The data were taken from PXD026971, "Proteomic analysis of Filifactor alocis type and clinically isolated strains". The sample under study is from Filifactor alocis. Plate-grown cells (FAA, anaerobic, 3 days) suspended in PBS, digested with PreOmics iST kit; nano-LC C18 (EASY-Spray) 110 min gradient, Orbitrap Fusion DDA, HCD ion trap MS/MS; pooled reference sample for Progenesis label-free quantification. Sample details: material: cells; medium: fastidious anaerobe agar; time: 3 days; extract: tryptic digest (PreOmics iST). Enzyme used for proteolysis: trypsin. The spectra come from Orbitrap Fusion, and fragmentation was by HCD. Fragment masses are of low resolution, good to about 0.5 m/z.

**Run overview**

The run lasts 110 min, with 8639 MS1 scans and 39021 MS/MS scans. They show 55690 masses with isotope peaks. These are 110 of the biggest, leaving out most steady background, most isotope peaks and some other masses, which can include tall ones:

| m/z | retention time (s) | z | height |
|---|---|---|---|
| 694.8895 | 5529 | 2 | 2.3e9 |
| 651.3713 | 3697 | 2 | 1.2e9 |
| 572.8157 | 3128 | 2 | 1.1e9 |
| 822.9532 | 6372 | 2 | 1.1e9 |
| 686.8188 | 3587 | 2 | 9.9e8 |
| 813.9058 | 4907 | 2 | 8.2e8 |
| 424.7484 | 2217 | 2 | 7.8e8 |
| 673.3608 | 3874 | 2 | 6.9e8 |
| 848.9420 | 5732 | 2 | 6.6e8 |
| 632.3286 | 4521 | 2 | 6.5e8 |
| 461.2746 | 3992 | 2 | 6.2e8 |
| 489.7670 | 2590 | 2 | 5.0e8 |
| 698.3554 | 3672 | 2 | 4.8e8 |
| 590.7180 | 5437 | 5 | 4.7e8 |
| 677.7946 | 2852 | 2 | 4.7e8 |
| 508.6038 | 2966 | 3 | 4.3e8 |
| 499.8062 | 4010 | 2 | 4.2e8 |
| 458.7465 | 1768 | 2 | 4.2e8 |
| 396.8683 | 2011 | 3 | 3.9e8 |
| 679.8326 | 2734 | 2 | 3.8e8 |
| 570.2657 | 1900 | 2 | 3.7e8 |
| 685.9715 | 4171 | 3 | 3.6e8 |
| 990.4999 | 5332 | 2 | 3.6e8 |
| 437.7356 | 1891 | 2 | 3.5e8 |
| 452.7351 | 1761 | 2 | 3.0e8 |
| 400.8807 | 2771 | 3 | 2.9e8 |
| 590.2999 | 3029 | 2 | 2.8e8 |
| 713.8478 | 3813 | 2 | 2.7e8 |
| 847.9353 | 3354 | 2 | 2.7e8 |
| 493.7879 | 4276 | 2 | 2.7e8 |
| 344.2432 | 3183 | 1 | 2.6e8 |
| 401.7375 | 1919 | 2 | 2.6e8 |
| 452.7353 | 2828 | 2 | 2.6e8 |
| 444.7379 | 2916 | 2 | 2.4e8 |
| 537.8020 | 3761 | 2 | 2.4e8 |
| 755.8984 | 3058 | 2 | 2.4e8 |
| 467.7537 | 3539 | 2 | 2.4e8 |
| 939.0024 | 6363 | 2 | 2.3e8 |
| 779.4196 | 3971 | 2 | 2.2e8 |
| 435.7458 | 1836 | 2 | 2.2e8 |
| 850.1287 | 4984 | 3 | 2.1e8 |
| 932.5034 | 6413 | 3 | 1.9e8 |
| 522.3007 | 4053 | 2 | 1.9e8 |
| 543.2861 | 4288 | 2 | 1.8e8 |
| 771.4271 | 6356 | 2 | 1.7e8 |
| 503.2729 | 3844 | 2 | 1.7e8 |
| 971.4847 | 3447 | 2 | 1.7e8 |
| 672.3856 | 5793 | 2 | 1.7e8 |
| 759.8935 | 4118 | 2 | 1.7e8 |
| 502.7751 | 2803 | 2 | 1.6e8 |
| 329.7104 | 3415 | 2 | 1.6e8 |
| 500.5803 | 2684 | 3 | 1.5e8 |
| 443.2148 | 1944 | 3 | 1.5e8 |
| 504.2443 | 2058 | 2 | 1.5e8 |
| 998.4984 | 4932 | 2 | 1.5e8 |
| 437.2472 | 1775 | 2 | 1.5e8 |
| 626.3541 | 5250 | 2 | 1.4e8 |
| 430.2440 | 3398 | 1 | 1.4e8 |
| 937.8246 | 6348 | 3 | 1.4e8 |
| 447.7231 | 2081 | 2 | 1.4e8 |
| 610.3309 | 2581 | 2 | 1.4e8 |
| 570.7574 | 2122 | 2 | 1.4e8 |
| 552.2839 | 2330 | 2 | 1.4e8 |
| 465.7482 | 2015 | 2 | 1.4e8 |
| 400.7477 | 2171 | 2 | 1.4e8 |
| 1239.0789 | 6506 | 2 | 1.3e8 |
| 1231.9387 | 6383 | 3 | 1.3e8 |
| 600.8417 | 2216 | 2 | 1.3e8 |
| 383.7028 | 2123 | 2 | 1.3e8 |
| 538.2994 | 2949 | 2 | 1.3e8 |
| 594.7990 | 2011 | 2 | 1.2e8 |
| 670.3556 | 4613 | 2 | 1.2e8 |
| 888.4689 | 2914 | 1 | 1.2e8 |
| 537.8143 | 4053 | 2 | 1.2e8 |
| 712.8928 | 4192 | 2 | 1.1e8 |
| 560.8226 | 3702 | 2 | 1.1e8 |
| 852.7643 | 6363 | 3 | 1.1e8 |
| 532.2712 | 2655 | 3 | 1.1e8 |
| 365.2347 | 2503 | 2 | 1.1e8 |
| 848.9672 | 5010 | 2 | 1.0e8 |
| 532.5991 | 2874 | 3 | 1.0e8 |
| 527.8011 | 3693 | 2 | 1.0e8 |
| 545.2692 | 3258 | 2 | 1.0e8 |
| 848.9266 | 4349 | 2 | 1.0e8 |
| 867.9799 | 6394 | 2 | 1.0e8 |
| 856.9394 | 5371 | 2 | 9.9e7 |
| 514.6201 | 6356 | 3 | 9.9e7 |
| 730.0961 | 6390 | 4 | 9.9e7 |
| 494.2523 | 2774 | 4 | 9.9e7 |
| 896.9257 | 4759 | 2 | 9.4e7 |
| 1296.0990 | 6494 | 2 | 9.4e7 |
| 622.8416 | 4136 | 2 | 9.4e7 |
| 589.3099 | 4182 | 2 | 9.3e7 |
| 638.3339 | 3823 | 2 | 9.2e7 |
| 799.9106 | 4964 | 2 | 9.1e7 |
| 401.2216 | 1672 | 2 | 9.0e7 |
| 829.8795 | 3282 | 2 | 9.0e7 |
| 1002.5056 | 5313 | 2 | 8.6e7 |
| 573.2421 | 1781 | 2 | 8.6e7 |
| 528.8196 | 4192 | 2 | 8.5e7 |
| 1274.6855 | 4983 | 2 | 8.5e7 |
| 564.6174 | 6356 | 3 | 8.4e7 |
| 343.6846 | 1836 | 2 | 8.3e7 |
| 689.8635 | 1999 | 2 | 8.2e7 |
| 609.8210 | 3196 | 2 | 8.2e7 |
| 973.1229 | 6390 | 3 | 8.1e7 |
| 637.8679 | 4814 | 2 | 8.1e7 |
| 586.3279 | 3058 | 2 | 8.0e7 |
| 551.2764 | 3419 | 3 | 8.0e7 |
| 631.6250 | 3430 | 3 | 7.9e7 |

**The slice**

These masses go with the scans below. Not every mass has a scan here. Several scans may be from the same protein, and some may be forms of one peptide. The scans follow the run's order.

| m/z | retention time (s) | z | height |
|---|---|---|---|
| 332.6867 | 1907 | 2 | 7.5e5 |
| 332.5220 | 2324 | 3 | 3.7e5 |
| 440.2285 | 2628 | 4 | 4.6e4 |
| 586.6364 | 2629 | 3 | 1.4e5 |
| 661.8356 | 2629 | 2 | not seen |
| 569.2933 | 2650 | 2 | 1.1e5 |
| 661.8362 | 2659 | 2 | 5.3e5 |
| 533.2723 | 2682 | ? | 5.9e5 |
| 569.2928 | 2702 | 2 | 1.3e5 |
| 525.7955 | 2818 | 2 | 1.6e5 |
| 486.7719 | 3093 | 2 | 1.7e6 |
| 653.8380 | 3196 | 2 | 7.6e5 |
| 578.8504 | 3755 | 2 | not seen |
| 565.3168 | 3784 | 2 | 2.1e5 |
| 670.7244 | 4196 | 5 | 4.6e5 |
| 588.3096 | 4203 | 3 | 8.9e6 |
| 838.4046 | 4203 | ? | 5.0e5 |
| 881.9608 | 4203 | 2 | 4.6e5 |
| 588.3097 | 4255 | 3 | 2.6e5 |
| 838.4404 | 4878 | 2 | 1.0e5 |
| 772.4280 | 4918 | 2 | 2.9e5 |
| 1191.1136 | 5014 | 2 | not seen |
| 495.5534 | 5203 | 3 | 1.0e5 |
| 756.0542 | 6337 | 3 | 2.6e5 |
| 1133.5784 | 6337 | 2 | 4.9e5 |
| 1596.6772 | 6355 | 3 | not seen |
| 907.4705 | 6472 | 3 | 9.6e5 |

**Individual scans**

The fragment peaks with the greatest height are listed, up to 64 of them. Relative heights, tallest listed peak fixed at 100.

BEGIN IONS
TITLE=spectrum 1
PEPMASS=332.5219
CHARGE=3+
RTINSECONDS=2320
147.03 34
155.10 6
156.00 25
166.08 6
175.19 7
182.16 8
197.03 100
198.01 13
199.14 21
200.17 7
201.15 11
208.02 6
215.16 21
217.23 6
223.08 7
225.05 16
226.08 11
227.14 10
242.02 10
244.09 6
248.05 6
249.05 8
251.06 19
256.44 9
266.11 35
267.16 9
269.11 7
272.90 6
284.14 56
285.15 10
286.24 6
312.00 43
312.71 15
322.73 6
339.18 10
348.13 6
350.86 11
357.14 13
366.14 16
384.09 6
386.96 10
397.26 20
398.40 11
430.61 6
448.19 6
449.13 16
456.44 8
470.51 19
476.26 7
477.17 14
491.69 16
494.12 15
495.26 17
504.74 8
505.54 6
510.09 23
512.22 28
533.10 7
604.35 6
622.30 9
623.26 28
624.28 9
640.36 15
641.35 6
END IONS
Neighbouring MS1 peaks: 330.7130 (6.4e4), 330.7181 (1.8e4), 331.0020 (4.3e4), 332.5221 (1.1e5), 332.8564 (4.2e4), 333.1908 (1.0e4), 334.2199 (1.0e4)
Best candidate: no peptide assigned

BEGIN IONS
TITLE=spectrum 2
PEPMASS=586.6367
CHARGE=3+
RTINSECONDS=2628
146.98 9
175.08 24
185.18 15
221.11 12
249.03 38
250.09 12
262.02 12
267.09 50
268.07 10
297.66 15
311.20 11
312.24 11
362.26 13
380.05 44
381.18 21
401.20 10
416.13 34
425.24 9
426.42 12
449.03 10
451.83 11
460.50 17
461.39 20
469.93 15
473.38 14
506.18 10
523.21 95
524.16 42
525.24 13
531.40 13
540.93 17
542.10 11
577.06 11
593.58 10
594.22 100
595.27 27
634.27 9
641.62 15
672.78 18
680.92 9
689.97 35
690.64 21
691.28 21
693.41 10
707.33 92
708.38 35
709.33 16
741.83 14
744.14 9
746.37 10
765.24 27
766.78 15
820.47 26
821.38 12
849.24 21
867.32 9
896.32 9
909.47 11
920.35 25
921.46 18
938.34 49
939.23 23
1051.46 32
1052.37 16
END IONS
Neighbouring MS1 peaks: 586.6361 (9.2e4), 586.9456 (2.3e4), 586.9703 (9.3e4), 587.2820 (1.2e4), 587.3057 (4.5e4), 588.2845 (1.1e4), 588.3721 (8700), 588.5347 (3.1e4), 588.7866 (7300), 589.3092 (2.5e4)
Best candidate: EHIPTDSSAILAPNHR, 0.99
Source protein: 1-acyl-sn-glycerol-3-phosphate acyltransferase (HMPREF0389_00754, D6GPY0)
Peak assignments: y5+ at 594.22 | y4+ at 523.21 | y6+ at 707.33 | b2+ at 267.09 | b9+ at 938.34 | b3+ at 380.05 | y4+ iso1 at 524.16 | b2-H2O+ at 249.03 | y13++ at 689.97 | y6+ iso1 at 708.38 | b10+ at 1051.46 | y5+ iso1 at 595.27 | y7+ at 820.47 | b9-H2O+ at 920.35 | y1+ at 175.08 | b9+ iso1 at 939.23 | b9-H2O+ iso1 at 921.46 | b10+ iso1 at 1052.37 | y12++ at 641.62 | b9++ at 469.93 | y7+ iso1 at 821.38 | y14++ at 746.37 | y4-NH3+ at 506.18 | b8-H2O++ at 425.24 | b8+ at 867.32

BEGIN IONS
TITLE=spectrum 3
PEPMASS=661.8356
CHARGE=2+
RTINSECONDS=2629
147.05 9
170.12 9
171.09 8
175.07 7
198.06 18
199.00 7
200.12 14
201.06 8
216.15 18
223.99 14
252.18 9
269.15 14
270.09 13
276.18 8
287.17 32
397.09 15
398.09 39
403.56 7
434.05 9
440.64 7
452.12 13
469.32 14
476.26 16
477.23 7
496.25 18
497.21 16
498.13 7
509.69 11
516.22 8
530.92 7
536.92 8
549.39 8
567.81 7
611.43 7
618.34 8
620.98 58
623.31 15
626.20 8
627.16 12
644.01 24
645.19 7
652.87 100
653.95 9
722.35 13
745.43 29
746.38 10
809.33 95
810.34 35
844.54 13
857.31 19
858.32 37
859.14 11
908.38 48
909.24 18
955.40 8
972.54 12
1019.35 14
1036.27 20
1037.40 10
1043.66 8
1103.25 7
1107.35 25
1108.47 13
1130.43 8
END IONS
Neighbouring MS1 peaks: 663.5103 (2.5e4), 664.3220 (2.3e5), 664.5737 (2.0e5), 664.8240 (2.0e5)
Best candidate: QSAQVSVM(ox)SLEK, 0.99
Source protein: Lipopolysaccharide assembly protein A domain-containing protein (HMPREF0389_00142, D6GRD7)
Peak assignments: p-H2O++ at 652.87 | y7+ at 809.33 | y8+ at 908.38 | b4-NH3+ at 398.09 | y7+ iso1 at 810.34 | b3+ at 287.17 | y10+ at 1107.35 | y9+ at 1036.27 | b5-H2O+ at 496.25 | b2-H2O+ at 198.06 | b2+ at 216.15 | y8+ iso1 at 909.24 | y4+ at 476.26 | y5+ at 623.31 | b4-H2O+ at 397.09 | b3-H2O+ at 269.15 | y6+ at 722.35 | y10+ iso1 at 1108.47 | y9+ iso1 at 1037.40 | y1+ at 147.05 | y2+ at 276.18

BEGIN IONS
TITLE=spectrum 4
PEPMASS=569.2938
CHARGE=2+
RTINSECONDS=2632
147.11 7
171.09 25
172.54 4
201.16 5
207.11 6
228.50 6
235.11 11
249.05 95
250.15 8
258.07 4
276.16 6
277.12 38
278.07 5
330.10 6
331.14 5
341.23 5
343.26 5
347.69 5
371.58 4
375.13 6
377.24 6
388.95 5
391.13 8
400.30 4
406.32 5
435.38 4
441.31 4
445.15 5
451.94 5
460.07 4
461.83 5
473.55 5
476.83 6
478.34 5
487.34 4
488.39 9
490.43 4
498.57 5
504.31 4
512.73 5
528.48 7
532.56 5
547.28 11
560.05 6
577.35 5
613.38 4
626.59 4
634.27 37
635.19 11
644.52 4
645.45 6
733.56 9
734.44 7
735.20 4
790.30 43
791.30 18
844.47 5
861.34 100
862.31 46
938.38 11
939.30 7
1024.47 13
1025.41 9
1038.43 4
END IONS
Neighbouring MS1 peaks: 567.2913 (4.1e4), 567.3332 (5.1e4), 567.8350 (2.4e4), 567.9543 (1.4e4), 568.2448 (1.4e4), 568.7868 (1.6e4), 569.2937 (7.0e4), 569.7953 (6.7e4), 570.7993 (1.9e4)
Best candidate: LYAGVSGDVEK, 0.99
Source protein: Dinitrogenase iron-molybdenum cofactor (HMPREF0389_00574, D6GSL6)
Peak assignments: y9+ at 861.34 | a2+ at 249.05 | y8+ at 790.30 | b2+ at 277.12 | y6+ at 634.27 | y8+ iso1 at 791.30 | y10+ at 1024.47 | y5+ at 547.28 | y6+ iso1 at 635.19 | y10+ iso1 at 1025.41 | y1+ at 147.11 | y2+ at 276.16 | a4+ at 377.24 | y3+ at 375.13 | b3-H2O+ at 330.10 | y10++ at 512.73 | b5+ at 504.31 | y2-H2O+ at 258.07

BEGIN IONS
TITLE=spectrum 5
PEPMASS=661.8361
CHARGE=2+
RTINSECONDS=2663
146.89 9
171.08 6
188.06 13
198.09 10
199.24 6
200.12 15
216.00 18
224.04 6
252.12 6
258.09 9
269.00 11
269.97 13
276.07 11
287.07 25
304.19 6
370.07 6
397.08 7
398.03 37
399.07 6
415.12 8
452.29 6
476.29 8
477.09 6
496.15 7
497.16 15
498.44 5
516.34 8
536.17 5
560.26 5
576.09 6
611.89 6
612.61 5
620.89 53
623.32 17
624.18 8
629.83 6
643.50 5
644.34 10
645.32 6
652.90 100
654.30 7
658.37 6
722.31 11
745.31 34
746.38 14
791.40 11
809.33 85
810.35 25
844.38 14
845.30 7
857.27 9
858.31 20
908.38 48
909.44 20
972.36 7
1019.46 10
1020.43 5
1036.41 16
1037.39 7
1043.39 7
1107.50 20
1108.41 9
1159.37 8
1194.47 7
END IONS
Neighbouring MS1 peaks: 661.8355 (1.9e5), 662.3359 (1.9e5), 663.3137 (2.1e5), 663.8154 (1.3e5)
The same precursor as scan 3. The peaks in common include that scan's y2+, y4+, y5+, y6+, y7+, y8+, y9+ and y10+.
Best candidate: QSAQVSVM(ox)SLEK, 0.99
Source protein: Lipopolysaccharide assembly protein A domain-containing protein (HMPREF0389_00142, D6GRD7)
Peak assignments: p-H2O++ at 652.90 | y7+ at 809.33 | y8+ at 908.38 | b4-NH3+ at 398.03 | y7+ iso1 at 810.35 | b3+ at 287.07 | y10+ at 1107.50 | y8+ iso1 at 909.44 | b2+ at 216.00 | y5+ at 623.32 | y9+ at 1036.41 | b5-NH3+ at 497.16 | a2+ at 188.06 | b3-NH3+ at 269.97 | b3-H2O+ at 269.00 | y2+ at 276.07 | y6+ at 722.31 | y7-H2O+ at 791.40 | b2-H2O+ at 198.09 | y9-NH3+ or a10+ at 1019.46 | y10+ iso1 at 1108.41 | y2-H2O+ at 258.09 | b11-NH3+ at 1159.37 | y4+ at 476.29 | b4+ at 415.12 | y5+ iso1 at 624.18 | b4-H2O+ at 397.08 | y9+ iso1 at 1037.39 | b5-H2O+ at 496.15 | y11+ at 1194.47 | b4-NH3+ iso1 at 399.07

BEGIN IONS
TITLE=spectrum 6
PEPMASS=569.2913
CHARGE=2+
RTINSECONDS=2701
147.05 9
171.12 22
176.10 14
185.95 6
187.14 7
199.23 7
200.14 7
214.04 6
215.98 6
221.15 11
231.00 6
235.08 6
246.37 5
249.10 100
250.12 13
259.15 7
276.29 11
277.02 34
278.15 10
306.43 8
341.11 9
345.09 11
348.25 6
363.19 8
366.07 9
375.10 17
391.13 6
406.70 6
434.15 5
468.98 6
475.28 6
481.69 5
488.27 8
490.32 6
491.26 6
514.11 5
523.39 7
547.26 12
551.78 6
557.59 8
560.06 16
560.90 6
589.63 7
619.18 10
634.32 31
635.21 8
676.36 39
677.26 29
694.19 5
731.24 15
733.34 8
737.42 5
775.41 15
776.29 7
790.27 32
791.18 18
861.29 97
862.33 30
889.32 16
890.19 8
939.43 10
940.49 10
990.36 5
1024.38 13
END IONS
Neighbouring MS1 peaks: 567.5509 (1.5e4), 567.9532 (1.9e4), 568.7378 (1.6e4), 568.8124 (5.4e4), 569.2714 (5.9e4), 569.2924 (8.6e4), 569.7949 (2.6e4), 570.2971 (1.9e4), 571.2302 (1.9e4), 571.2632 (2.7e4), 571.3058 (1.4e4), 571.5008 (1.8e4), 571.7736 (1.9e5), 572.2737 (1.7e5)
Same precursor as scan 4. Recurring here: that scan's b2+, y1+, y3+, y5+, y6+, y8+, y9+ and y10+.
Best candidate: LYAGVSGDVEK, 0.99
Source protein: Dinitrogenase iron-molybdenum cofactor (HMPREF0389_00574, D6GSL6)
Peak assignments: a2+ at 249.10 | y9+ at 861.29 | b2+ at 277.02 | y8+ at 790.27 | y6+ at 634.32 | b9+ at 862.33 | y8+ iso1 at 791.18 | y3+ at 375.10 | p-H2O++ at 560.06 | y10+ at 1024.38 | y5+ at 547.26 | y1+ at 147.05 | y7+ at 733.34 | y6+ iso1 at 635.21

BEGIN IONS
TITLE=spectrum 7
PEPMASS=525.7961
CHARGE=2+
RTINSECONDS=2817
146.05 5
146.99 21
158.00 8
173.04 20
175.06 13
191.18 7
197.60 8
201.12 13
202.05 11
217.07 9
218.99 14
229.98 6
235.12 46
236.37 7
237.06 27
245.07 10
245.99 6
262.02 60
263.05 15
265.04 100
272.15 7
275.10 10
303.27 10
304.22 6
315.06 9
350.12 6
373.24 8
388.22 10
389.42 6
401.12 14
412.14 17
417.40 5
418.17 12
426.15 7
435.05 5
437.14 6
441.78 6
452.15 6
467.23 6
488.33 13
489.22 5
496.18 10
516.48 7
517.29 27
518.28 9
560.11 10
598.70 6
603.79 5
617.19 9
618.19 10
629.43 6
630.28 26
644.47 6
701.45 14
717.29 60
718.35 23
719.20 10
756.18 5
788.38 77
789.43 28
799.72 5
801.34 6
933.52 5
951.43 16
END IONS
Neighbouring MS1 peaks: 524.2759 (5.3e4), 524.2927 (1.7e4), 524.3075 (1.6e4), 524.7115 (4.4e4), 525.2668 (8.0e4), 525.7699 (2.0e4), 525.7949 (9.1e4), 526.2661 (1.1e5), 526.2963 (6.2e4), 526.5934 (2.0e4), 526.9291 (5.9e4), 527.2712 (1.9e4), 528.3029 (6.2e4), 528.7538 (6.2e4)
Best candidate: VYSAIEIQK, 0.99
Source protein: Mg chelatase-like protein (HMPREF0389_00131, D6GRC6)
Peak assignments: y7+ at 788.38 | a2+ at 235.12 | y7+ iso1 at 789.43 | y5+ at 630.28 | y1+ at 146.99 | y8+ at 951.43 | b2+ at 263.05 | y6+ at 701.45 | y3+ at 388.22 | y2+ at 275.10 | b2-H2O+ at 245.07 | b3+ at 350.12 | y8-H2O+ at 933.52

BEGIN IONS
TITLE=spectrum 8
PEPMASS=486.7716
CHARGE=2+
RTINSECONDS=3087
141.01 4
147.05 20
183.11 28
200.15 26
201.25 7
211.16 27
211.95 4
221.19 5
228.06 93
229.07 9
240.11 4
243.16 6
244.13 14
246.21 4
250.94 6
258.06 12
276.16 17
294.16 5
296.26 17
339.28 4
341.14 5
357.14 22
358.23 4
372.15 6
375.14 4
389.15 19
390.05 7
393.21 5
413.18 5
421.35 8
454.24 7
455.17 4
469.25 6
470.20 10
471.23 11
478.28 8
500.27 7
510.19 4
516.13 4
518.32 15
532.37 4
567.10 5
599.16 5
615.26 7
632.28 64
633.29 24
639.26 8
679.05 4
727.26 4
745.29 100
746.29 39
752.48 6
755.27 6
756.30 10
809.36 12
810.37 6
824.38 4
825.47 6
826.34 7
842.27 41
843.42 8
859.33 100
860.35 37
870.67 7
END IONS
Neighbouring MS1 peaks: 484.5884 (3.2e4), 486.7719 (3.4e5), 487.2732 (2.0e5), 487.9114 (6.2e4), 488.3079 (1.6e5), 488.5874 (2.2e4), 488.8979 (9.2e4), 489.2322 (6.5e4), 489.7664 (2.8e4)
Best candidate: LNINELEK, 0.99
Source protein: Lipopolysaccharide assembly protein A domain-containing protein (HMPREF0389_00142, D6GRD7)
Peak assignments: y6+ at 745.29 | y7+ at 859.33 | b2+ at 228.06 | y5+ at 632.28 | y6+ iso1 at 746.29 | y7+ iso1 at 860.35 | b2-NH3+ at 211.16 | a2+ at 200.15 | y5+ iso1 at 633.29 | y1+ at 147.05 | y3+ at 389.15 | y2+ at 276.16 | y4+ at 518.32 | y2-H2O+ at 258.06 | b7-NH3+ at 809.36 | y5-NH3+ at 615.26 | y4-H2O+ at 500.27 | b7+ at 826.34 | y3+ iso1 at 390.05 | y3-NH3+ at 372.15 | b7-NH3+ iso1 at 810.37 | b3+ at 341.14 | b4+ at 455.17 | y6-H2O+ at 727.26

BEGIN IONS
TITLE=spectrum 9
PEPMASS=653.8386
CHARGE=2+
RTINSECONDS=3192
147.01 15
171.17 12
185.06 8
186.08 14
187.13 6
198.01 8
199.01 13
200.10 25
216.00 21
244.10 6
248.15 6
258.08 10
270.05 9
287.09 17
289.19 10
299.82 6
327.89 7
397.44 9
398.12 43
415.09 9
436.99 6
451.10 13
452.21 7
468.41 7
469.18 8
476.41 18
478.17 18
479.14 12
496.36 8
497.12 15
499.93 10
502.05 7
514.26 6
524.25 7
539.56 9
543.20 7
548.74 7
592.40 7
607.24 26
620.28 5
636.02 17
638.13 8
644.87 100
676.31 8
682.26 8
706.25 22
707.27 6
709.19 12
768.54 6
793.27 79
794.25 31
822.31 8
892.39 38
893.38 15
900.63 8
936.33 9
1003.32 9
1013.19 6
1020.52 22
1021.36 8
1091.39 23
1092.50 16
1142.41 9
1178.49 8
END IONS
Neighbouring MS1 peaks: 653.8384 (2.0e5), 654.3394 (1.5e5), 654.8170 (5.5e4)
Against scan 3, this peptide measures about 15.99 Da lighter. Shared peaks include scan 3's b2+, b3+ and y1+. Shifted by that mass: that scan's y5+ to 607.24, y6+ to 706.25, y7+ to 793.27, y8+ to 892.39, y9+ to 1020.52.
Best candidate: QSAQVSVMSLEK, 0.99
Source protein: Lipopolysaccharide assembly protein A domain-containing protein (HMPREF0389_00142, D6GRD7)
Peak assignments: p-H2O++ at 644.87 | y7+ at 793.27 | b4-NH3+ at 398.12 | y8+ at 892.39 | y7+ iso1 at 794.25 | y5+ at 607.24 | y10+ at 1091.39 | y6+ at 706.25 | y9+ at 1020.52 | b2+ at 216.00 | b3+ at 287.09 | y10+ iso1 at 1092.50 | b5-NH3+ at 497.12 | y1+ at 147.01 | y8+ iso1 at 893.38 | b2-NH3+ at 199.01 | y2-H2O+ at 258.08 | b3-NH3+ at 270.05 | b4+ at 415.09 | b11-H2O+ at 1142.41 | b7-H2O+ at 682.26 | b2-H2O+ at 198.01 | y9+ iso1 at 1021.36 | y11+ at 1178.49 | y6+ iso1 at 707.27 | b5+ at 514.26

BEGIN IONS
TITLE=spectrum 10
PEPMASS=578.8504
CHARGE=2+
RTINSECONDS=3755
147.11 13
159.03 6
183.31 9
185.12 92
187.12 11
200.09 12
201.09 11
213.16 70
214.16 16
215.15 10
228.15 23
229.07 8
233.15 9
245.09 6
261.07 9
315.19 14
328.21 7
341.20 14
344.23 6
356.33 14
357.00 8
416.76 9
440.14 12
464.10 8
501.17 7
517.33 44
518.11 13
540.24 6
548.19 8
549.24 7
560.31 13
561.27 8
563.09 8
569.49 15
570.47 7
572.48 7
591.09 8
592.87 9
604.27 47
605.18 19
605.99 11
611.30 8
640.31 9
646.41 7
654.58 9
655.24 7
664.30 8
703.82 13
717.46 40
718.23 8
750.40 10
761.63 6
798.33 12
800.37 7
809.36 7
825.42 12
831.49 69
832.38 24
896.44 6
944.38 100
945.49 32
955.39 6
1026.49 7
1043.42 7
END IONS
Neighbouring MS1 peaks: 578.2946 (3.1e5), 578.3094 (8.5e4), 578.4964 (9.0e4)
Best candidate: IVINLSPSSVK, 0.99
Source protein: Mg chelatase-like protein (HMPREF0389_00131, D6GRC6)
Peak assignments: y9+ at 944.38 | a2+ at 185.12 | b2+ at 213.16 | y8+ at 831.49 | y6+ at 604.27 | y5+ at 517.33 | y7+ at 717.46 | y9+ iso1 at 945.49 | y8+ iso1 at 832.38 | y2-H2O+ at 228.15 | y6+ iso1 at 605.18 | y3-H2O+ at 315.19 | y1+ at 147.11 | b4+ at 440.14 | b6+ at 640.31 | y10-NH3+ at 1026.49

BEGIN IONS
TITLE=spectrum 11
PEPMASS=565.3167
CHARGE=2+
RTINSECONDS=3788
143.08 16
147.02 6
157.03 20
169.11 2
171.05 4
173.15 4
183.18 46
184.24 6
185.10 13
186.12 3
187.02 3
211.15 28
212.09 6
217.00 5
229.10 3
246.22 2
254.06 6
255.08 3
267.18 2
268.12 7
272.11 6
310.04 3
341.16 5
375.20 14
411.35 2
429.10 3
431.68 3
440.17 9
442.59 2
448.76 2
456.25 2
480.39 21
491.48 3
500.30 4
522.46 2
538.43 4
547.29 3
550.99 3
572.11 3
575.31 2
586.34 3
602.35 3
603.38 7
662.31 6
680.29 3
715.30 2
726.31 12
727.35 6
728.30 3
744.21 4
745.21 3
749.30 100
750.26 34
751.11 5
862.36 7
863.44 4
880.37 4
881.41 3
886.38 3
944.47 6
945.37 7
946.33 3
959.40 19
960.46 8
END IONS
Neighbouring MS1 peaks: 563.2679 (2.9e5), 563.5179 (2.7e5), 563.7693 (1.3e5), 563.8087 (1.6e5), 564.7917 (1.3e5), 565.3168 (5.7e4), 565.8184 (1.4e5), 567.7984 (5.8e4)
Best candidate: GLPLPNEVYK, 0.99
Source protein: Branched-chain amino acid ABC transporter, permease protein (HMPREF0389_01011, D6GQN6)
Peak assignments: y6+ at 749.30 | y6+ iso1 at 750.26 | y8++ at 480.39 | y8+ at 959.40 | a2+ at 143.08 | y6++ at 375.20 | y8+ iso1 at 960.46 | b3+ at 268.12 | y7+ at 862.36 | y1+ at 147.02 | y7+ iso1 at 863.44 | b2+ at 171.05 | y2+ at 310.04 | y7++ at 431.68 | b6-NH3+ at 575.31

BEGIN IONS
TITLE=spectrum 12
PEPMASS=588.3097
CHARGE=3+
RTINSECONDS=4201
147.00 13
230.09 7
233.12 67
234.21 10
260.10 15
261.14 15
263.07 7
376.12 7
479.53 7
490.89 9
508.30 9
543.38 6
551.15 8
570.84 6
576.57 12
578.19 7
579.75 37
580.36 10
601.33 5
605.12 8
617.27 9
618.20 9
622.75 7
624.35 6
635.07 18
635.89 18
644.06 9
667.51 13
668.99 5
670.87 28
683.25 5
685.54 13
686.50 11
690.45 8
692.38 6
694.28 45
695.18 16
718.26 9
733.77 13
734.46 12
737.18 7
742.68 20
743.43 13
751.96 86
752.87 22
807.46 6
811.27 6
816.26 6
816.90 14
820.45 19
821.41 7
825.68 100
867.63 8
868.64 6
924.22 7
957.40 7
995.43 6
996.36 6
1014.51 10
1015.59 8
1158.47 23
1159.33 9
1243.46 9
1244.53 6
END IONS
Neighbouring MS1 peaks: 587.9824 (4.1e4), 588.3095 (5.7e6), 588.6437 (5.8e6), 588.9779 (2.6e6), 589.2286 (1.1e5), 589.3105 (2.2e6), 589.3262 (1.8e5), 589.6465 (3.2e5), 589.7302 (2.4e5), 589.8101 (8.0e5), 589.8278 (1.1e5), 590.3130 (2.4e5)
Best candidate: IFDTQGSGHGALATFLK, 0.99
Source protein: Dinitrogenase iron-molybdenum cofactor (HMPREF0389_00574, D6GSL6)
Peak assignments: y16++ at 825.68 | y15++ at 751.96 | a2+ at 233.12 | y14++ at 694.28 | y12++ at 579.75 | y12+ at 1158.47 | y8+ at 820.45 | y2+ at 260.10 | y16-NH3++ or y16-H2O++ at 816.90 | y14-H2O++ at 685.54 | y1+ at 147.00 | b15-H2O++ or y15-NH3++ at 743.43 | y10+ at 1014.51 | y13++ at 644.06 | y4+ at 508.30 | y12+ iso1 at 1159.33 | y10+ iso1 at 1015.59 | b5+ at 605.12 | b3+ at 376.12 | y9+ at 957.40 | y8+ iso1 at 821.41 | y6+ at 692.38 | y12-H2O++ at 570.84

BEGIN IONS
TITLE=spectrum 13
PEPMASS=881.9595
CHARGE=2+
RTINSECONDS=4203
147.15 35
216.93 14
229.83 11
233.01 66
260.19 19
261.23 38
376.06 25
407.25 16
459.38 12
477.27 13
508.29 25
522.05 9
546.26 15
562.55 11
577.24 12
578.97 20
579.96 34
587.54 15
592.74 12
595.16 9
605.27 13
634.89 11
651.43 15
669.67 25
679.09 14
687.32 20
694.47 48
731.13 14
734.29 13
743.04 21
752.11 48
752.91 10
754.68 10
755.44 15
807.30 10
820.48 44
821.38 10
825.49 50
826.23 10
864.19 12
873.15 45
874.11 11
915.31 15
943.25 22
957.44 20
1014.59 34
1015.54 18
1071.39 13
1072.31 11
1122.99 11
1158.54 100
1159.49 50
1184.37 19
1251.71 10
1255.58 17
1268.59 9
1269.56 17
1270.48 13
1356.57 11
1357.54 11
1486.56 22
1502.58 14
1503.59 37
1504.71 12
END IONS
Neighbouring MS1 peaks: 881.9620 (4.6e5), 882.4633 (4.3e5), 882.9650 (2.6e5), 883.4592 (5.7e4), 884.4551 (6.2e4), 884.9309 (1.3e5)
Same neutral mass as scan 12, at another charge and at about the same time. The peaks in common include scan 12's y8+, y9+, y10+, y12+, y12++, y14++, y15++ and y16++.
Best candidate: IFDTQGSGHGALATFLK, 0.99
Source protein: Dinitrogenase iron-molybdenum cofactor (HMPREF0389_00574, D6GSL6)
Peak assignments: y12+ at 1158.54 | a2+ at 233.01 | y12+ iso1 at 1159.49 | y16++ at 825.49 | y14++ at 694.47 | y15++ at 752.11 | p-H2O++ at 873.15 | y8+ at 820.48 | b2+ at 261.23 | b15+ at 1503.59 | y1+ at 147.15 | y12++ at 579.96 | y10+ at 1014.59 | b3+ at 376.06 | y4+ at 508.29 | b15-NH3+ at 1486.56 | b9+ at 943.25 | y9+ at 957.44 | b12+ at 1184.37 | y2+ at 260.19 | y10+ iso1 at 1015.54 | y13-NH3+ at 1269.56 | b13+ at 1255.58 | y3+ at 407.25 | b7-H2O+ at 731.13 | y15+ at 1502.58 | b5+ at 605.27 | b4+ at 477.27 | y13-NH3+ iso1 at 1270.48 | b11+ at 1071.39 | b12++ at 592.74 | a5+ at 577.24 | b15+ iso1 at 1504.71 | b14+ iso1 at 1357.54 | b14+ at 1356.57 | y8+ iso1 at 821.38 | y13-H2O+ at 1268.59

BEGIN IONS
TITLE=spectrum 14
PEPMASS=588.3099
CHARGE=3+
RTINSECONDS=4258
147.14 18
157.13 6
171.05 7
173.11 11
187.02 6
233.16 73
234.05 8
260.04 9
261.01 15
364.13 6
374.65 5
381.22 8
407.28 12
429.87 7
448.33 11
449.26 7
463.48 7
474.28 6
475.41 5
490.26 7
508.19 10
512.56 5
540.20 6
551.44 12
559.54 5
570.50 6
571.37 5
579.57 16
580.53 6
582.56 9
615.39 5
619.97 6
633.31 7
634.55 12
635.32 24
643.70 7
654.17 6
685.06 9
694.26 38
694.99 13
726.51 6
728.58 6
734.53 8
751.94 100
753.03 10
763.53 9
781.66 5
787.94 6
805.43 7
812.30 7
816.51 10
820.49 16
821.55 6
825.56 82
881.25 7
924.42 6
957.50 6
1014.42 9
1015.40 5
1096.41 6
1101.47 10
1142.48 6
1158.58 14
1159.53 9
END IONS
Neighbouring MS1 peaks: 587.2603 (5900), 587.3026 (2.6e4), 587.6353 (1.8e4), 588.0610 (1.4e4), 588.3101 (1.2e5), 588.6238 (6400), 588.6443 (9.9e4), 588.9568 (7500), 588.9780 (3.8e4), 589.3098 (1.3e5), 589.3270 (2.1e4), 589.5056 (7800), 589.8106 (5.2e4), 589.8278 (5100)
Same precursor as scan 12. Shared peaks include scan 12's y4+, y8+, y9+, y10+, y12+, y14++, y15++ and y16++.
Best candidate: IFDTQGSGHGALATFLK, 0.99
Source protein: Dinitrogenase iron-molybdenum cofactor (HMPREF0389_00574, D6GSL6)
Peak assignments: y15++ at 751.94 | y16++ at 825.56 | a2+ at 233.16 | y14++ at 694.26 | y13-NH3++ or y13-H2O++ at 635.32 | y1+ at 147.14 | y8+ at 820.49 | y12++ or y5+ at 579.57 | b2+ at 261.01 | y12+ at 1158.58 | y3+ at 407.28 | y11++ at 551.44 | y16-H2O++ at 816.51 | y11+ at 1101.47 | y4+ at 508.19 | y12+ iso1 at 1159.53 | y2+ at 260.04 | y10+ at 1014.42 | y7+ at 763.53 | p-H2O+++ at 582.56 | y4-H2O+ at 490.26 | y9+ at 957.50 | y8+ iso1 at 821.55 | y10+ iso1 at 1015.40

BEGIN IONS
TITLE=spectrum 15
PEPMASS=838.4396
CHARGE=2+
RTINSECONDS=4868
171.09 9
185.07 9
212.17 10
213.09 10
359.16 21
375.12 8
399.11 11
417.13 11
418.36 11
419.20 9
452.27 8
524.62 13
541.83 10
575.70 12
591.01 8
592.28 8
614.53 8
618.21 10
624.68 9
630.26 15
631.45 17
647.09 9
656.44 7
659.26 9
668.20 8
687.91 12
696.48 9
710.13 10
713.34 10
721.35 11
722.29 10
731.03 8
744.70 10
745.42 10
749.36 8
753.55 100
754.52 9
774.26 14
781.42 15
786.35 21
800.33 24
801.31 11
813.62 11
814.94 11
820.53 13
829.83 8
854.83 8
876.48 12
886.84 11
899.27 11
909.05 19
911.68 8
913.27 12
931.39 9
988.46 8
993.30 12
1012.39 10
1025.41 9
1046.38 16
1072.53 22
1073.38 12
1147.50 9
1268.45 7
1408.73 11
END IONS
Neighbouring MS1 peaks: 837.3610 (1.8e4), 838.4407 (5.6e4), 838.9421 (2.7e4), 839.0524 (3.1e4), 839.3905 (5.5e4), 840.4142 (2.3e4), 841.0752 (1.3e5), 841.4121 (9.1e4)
Best candidate: GIPNFTM(ox)VGLPDTAVK, 0.99
Source protein: Mg chelatase-like protein (HMPREF0389_00131, D6GRC6)
Peak assignments: y14++ at 753.55 | y8+ at 800.33 | y10+ or b10+ at 1046.38 | y6+ or b6+ at 630.26 | b8+ at 876.48 | y13+ at 1408.73 | y9+ at 899.27 | y8+ iso1 at 801.31 | y11+ at 1147.50 | b2+ at 171.09 | a7+ at 749.36

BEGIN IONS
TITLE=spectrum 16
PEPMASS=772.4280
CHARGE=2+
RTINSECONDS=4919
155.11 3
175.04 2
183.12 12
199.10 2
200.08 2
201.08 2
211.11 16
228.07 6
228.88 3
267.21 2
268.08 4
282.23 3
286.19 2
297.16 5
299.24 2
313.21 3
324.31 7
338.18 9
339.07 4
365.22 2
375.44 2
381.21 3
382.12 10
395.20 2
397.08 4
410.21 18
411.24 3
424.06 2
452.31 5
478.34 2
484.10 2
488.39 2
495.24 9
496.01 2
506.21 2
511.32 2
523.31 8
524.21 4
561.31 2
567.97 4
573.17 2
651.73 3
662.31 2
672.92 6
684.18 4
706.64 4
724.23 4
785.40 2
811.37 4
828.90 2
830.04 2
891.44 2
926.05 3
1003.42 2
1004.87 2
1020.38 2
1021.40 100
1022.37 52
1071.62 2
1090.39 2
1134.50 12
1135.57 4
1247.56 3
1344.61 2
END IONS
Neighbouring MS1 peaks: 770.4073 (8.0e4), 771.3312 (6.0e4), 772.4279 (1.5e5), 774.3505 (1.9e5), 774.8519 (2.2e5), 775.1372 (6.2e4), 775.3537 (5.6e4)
Best candidate: AGAPIIPISISADYR, 0.99
Source protein: 1-acyl-sn-glycerol-3-phosphate acyltransferase (HMPREF0389_00754, D6GPY0)
Peak assignments: y9+ at 1021.40 | y9+ iso1 at 1022.37 | b5+ at 410.21 | b3-NH3+ at 183.12 | y10+ at 1134.50 | a5+ at 382.12 | a6+ at 495.24 | y2+ at 338.18 | b6+ at 523.31 | y12++ at 672.92 | b4+ at 297.16 | y4+ at 524.21 | y10+ iso1 at 1135.57 | y7+ at 811.37 | y6+ at 724.23 | y10++ at 567.97 | b5+ iso1 at 411.24 | y11+ at 1247.56 | y9-H2O+ at 1003.42 | y9++ at 511.32 | y12+ at 1344.61 | y1+ at 175.04

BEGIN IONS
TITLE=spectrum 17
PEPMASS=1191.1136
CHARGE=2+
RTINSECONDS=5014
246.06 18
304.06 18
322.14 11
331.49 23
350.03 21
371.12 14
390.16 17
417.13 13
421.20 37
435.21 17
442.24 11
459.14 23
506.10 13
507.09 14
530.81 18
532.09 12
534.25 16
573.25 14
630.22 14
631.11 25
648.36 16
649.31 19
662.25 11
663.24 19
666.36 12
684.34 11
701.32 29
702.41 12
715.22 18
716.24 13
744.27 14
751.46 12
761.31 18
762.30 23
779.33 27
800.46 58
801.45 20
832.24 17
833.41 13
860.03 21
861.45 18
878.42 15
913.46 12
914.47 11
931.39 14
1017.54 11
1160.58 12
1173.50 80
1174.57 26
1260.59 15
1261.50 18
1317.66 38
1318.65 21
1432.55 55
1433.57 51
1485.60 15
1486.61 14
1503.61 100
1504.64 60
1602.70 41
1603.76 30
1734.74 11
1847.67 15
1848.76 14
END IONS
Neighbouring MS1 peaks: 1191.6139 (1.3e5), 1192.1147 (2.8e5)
Best candidate: unassigned

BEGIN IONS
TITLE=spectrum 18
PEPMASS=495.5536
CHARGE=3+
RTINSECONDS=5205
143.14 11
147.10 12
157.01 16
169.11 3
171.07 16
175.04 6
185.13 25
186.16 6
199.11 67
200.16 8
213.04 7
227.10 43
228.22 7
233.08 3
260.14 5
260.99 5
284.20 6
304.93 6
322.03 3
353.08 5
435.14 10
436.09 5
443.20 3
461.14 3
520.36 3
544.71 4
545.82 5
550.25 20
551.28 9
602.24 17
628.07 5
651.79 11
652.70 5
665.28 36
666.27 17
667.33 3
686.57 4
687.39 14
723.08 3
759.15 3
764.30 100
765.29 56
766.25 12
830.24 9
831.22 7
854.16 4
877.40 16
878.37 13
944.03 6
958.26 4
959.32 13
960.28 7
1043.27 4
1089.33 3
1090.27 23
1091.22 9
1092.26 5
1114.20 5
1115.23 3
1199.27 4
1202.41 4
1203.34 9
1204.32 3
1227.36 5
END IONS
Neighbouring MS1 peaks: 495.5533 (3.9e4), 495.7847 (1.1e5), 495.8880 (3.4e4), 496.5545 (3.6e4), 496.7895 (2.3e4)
Best candidate: no reliable match

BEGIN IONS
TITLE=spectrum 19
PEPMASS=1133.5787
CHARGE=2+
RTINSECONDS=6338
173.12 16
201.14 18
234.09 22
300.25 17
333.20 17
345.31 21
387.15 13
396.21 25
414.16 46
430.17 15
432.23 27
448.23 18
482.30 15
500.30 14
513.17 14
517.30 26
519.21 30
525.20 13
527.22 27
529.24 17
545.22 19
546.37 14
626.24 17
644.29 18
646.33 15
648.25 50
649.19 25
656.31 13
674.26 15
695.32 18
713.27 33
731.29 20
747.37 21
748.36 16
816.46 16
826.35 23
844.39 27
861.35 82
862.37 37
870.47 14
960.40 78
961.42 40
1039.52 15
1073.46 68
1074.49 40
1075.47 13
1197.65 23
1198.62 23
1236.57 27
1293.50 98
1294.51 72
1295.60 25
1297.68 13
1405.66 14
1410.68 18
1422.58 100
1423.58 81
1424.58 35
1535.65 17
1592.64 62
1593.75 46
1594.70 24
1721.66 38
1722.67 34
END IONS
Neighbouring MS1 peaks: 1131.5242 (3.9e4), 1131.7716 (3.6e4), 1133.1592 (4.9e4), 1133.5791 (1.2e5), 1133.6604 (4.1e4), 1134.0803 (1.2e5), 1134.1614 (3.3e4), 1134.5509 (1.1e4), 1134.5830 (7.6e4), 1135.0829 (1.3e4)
Best candidate: SLSSGIEGIEGYIVNVEADVSK, 0.99
Source protein: Mg chelatase-like protein (HMPREF0389_00131, D6GRC6)
Peak assignments: y13+ at 1422.58 | y12+ at 1293.50 | y8+ at 861.35 | y13+ iso1 at 1423.58 | y9+ at 960.40 | y12+ iso1 at 1294.51 | y10+ at 1073.46 | y15+ at 1592.64 | y6+ at 648.25 | y15+ iso1 at 1593.75 | b5-H2O+ at 414.16 | y9+ iso1 at 961.42 | y10+ iso1 at 1074.49 | y16+ at 1721.66 | y8+ iso1 at 862.37 | y16+ iso1 at 1722.67 | b8-H2O+ at 713.27 | y5+ at 519.21 | y11+ at 1236.57 | b5+ at 432.23 | b9+ at 844.39 | b6-H2O+ at 527.22 | a6+ at 517.30 | y6+ iso1 at 649.19 | b9-H2O+ at 826.35 | y2+ at 234.09 | y7+ at 747.37 | b8+ at 731.29 | b6+ at 545.22 | b2+ at 201.14 | y4+ at 448.23 | y3+ at 333.20 | y14+ at 1535.65 | a9+ at 816.46 | a2+ at 173.12 | y4-H2O+ at 430.17 | a7+ at 646.33 | b7+ at 674.26 | b14+ at 1405.66 | b7-H2O+ at 656.31

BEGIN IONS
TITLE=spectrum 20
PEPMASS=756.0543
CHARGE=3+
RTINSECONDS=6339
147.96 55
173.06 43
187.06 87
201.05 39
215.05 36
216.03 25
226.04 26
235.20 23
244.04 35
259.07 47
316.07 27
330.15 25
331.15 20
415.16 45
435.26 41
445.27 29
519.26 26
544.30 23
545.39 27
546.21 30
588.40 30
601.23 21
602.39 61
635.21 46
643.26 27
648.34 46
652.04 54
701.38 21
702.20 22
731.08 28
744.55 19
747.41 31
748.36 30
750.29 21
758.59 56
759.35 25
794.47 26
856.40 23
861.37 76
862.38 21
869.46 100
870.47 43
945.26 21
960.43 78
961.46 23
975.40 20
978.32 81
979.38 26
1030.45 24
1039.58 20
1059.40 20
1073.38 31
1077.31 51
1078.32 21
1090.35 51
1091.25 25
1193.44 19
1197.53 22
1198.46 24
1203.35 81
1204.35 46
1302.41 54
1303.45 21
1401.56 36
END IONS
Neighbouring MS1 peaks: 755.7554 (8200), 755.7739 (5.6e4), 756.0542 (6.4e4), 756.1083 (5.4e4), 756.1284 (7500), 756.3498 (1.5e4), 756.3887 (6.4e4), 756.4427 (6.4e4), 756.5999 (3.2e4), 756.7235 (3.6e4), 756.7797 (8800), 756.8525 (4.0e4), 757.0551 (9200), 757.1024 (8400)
The same neutral mass as scan 19, in a different charge state and at about the same time. The peaks in common include scan 19's b6+, b8+, y5+, y6+, y7+, y8+, y9+ and y10+.
Best candidate: SLSSGIEGIEGYIVNVEADVSK, 0.99
Source protein: Mg chelatase-like protein (HMPREF0389_00131, D6GRC6)
Peak assignments: y9+ at 960.43 | y8+ at 861.37 | y21++ at 1090.35 | y6+ at 648.34 | a2+ at 173.06 | b2+ at 201.05 | y10+ at 1073.38 | y7+ at 747.41 | b12-H2O++ at 588.40 | b8+ at 731.08 | y3-NH3+ at 316.07 | b6+ at 545.39 | y5+ at 519.26 | b11+ at 1030.45 | y9+ iso1 at 961.46 | p-H2O+++ at 750.29 | y8+ iso1 at 862.38 | b12+ at 1193.44

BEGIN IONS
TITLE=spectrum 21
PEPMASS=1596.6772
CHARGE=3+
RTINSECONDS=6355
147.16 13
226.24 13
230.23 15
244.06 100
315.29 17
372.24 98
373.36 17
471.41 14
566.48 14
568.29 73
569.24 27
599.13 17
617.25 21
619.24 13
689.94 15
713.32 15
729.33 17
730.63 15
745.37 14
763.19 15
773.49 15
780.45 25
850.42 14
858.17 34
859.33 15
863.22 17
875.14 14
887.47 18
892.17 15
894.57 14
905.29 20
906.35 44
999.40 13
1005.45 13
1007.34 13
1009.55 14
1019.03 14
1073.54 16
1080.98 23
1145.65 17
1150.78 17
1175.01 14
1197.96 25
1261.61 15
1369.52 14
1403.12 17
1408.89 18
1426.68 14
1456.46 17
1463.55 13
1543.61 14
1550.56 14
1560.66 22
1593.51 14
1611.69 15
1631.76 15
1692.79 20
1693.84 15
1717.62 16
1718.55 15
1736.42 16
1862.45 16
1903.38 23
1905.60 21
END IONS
Best candidate: no reliable match

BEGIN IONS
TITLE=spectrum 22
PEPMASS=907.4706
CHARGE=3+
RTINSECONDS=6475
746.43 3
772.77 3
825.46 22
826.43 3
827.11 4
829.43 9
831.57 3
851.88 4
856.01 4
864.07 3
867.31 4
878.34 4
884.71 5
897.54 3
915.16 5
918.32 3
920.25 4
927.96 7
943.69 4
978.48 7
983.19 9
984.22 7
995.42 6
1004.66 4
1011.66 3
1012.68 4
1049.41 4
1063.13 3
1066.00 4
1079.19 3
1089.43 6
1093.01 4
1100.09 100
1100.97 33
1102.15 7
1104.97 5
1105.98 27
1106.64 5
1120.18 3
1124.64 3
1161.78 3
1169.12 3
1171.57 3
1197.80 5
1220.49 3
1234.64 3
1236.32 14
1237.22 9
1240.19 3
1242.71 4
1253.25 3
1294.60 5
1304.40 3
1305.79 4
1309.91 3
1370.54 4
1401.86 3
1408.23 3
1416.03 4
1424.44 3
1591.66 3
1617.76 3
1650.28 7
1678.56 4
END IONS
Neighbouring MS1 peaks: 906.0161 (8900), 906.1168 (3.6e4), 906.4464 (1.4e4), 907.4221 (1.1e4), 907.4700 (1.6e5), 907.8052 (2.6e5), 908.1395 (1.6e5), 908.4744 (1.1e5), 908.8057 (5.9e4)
Best candidate: no reliable match

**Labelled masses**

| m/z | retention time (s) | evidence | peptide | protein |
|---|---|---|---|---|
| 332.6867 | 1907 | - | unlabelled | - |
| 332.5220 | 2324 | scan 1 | unlabelled | - |
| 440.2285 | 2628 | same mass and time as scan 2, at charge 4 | EHIPTDSSAILAPNHR | 1-acyl-sn-glycerol-3-phosphate acyltransferase (D6GPY0) |
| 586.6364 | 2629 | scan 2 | EHIPTDSSAILAPNHR | 1-acyl-sn-glycerol-3-phosphate acyltransferase (D6GPY0) |
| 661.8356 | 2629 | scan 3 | QSAQVSVM(ox)SLEK | Lipopolysaccharide assembly protein A domain-containing protein (D6GRD7) |
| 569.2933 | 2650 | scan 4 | LYAGVSGDVEK | Dinitrogenase iron-molybdenum cofactor (D6GSL6) |
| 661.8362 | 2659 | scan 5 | QSAQVSVM(ox)SLEK | Lipopolysaccharide assembly protein A domain-containing protein (D6GRD7) |
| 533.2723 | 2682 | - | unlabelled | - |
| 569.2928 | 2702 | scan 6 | LYAGVSGDVEK | Dinitrogenase iron-molybdenum cofactor (D6GSL6) |
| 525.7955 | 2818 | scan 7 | VYSAIEIQK | Mg chelatase-like protein (D6GRC6) |
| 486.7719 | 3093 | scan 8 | LNINELEK | Lipopolysaccharide assembly protein A domain-containing protein (D6GRD7) |
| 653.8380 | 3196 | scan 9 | QSAQVSVMSLEK | Lipopolysaccharide assembly protein A domain-containing protein (D6GRD7) |
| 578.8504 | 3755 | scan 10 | IVINLSPSSVK | Mg chelatase-like protein (D6GRC6) |
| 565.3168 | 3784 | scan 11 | GLPLPNEVYK | Branched-chain amino acid ABC transporter, permease protein (D6GQN6) |
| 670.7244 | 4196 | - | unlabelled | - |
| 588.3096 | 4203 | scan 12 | IFDTQGSGHGALATFLK | Dinitrogenase iron-molybdenum cofactor (D6GSL6) |
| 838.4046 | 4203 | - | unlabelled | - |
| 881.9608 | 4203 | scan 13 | IFDTQGSGHGALATFLK | Dinitrogenase iron-molybdenum cofactor (D6GSL6) |
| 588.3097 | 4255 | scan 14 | IFDTQGSGHGALATFLK | Dinitrogenase iron-molybdenum cofactor (D6GSL6) |
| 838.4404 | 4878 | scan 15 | GIPNFTM(ox)VGLPDTAVK | Mg chelatase-like protein (D6GRC6) |
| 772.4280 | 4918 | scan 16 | AGAPIIPISISADYR | 1-acyl-sn-glycerol-3-phosphate acyltransferase (D6GPY0) |
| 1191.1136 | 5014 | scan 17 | unlabelled | - |
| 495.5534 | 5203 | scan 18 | unlabelled | - |
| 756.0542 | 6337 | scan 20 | SLSSGIEGIEGYIVNVEADVSK | Mg chelatase-like protein (D6GRC6) |
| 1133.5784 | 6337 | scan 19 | SLSSGIEGIEGYIVNVEADVSK | Mg chelatase-like protein (D6GRC6) |
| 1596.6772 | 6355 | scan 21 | unlabelled | - |
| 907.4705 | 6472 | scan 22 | unlabelled | - |

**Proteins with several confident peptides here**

- Scans 2 and 16: 2 peptides of 1-acyl-sn-glycerol-3-phosphate acyltransferase (HMPREF0389_00754, D6GPY0). These scans cover residues 28-43 and 136-150 of its 189 residues.
- Scans 3, 5, 8 and 9: 2 peptides of Lipopolysaccharide assembly protein A domain-containing protein (HMPREF0389_00142, D6GRD7). These scans cover residues 78-89 and 96-103 of its 119 residues.
- Scans 4, 6, 12, 13 and 14: 2 peptides of Dinitrogenase iron-molybdenum cofactor (HMPREF0389_00574, D6GSL6). These scans cover residues 158-174 and 201-211 of its 258 residues.
- Scans 7, 10, 15, 19 and 20: 4 peptides of Mg chelatase-like protein (HMPREF0389_00131, D6GRC6). These scans cover residues 5-42, 64-74 and 413-421 of its 507 residues.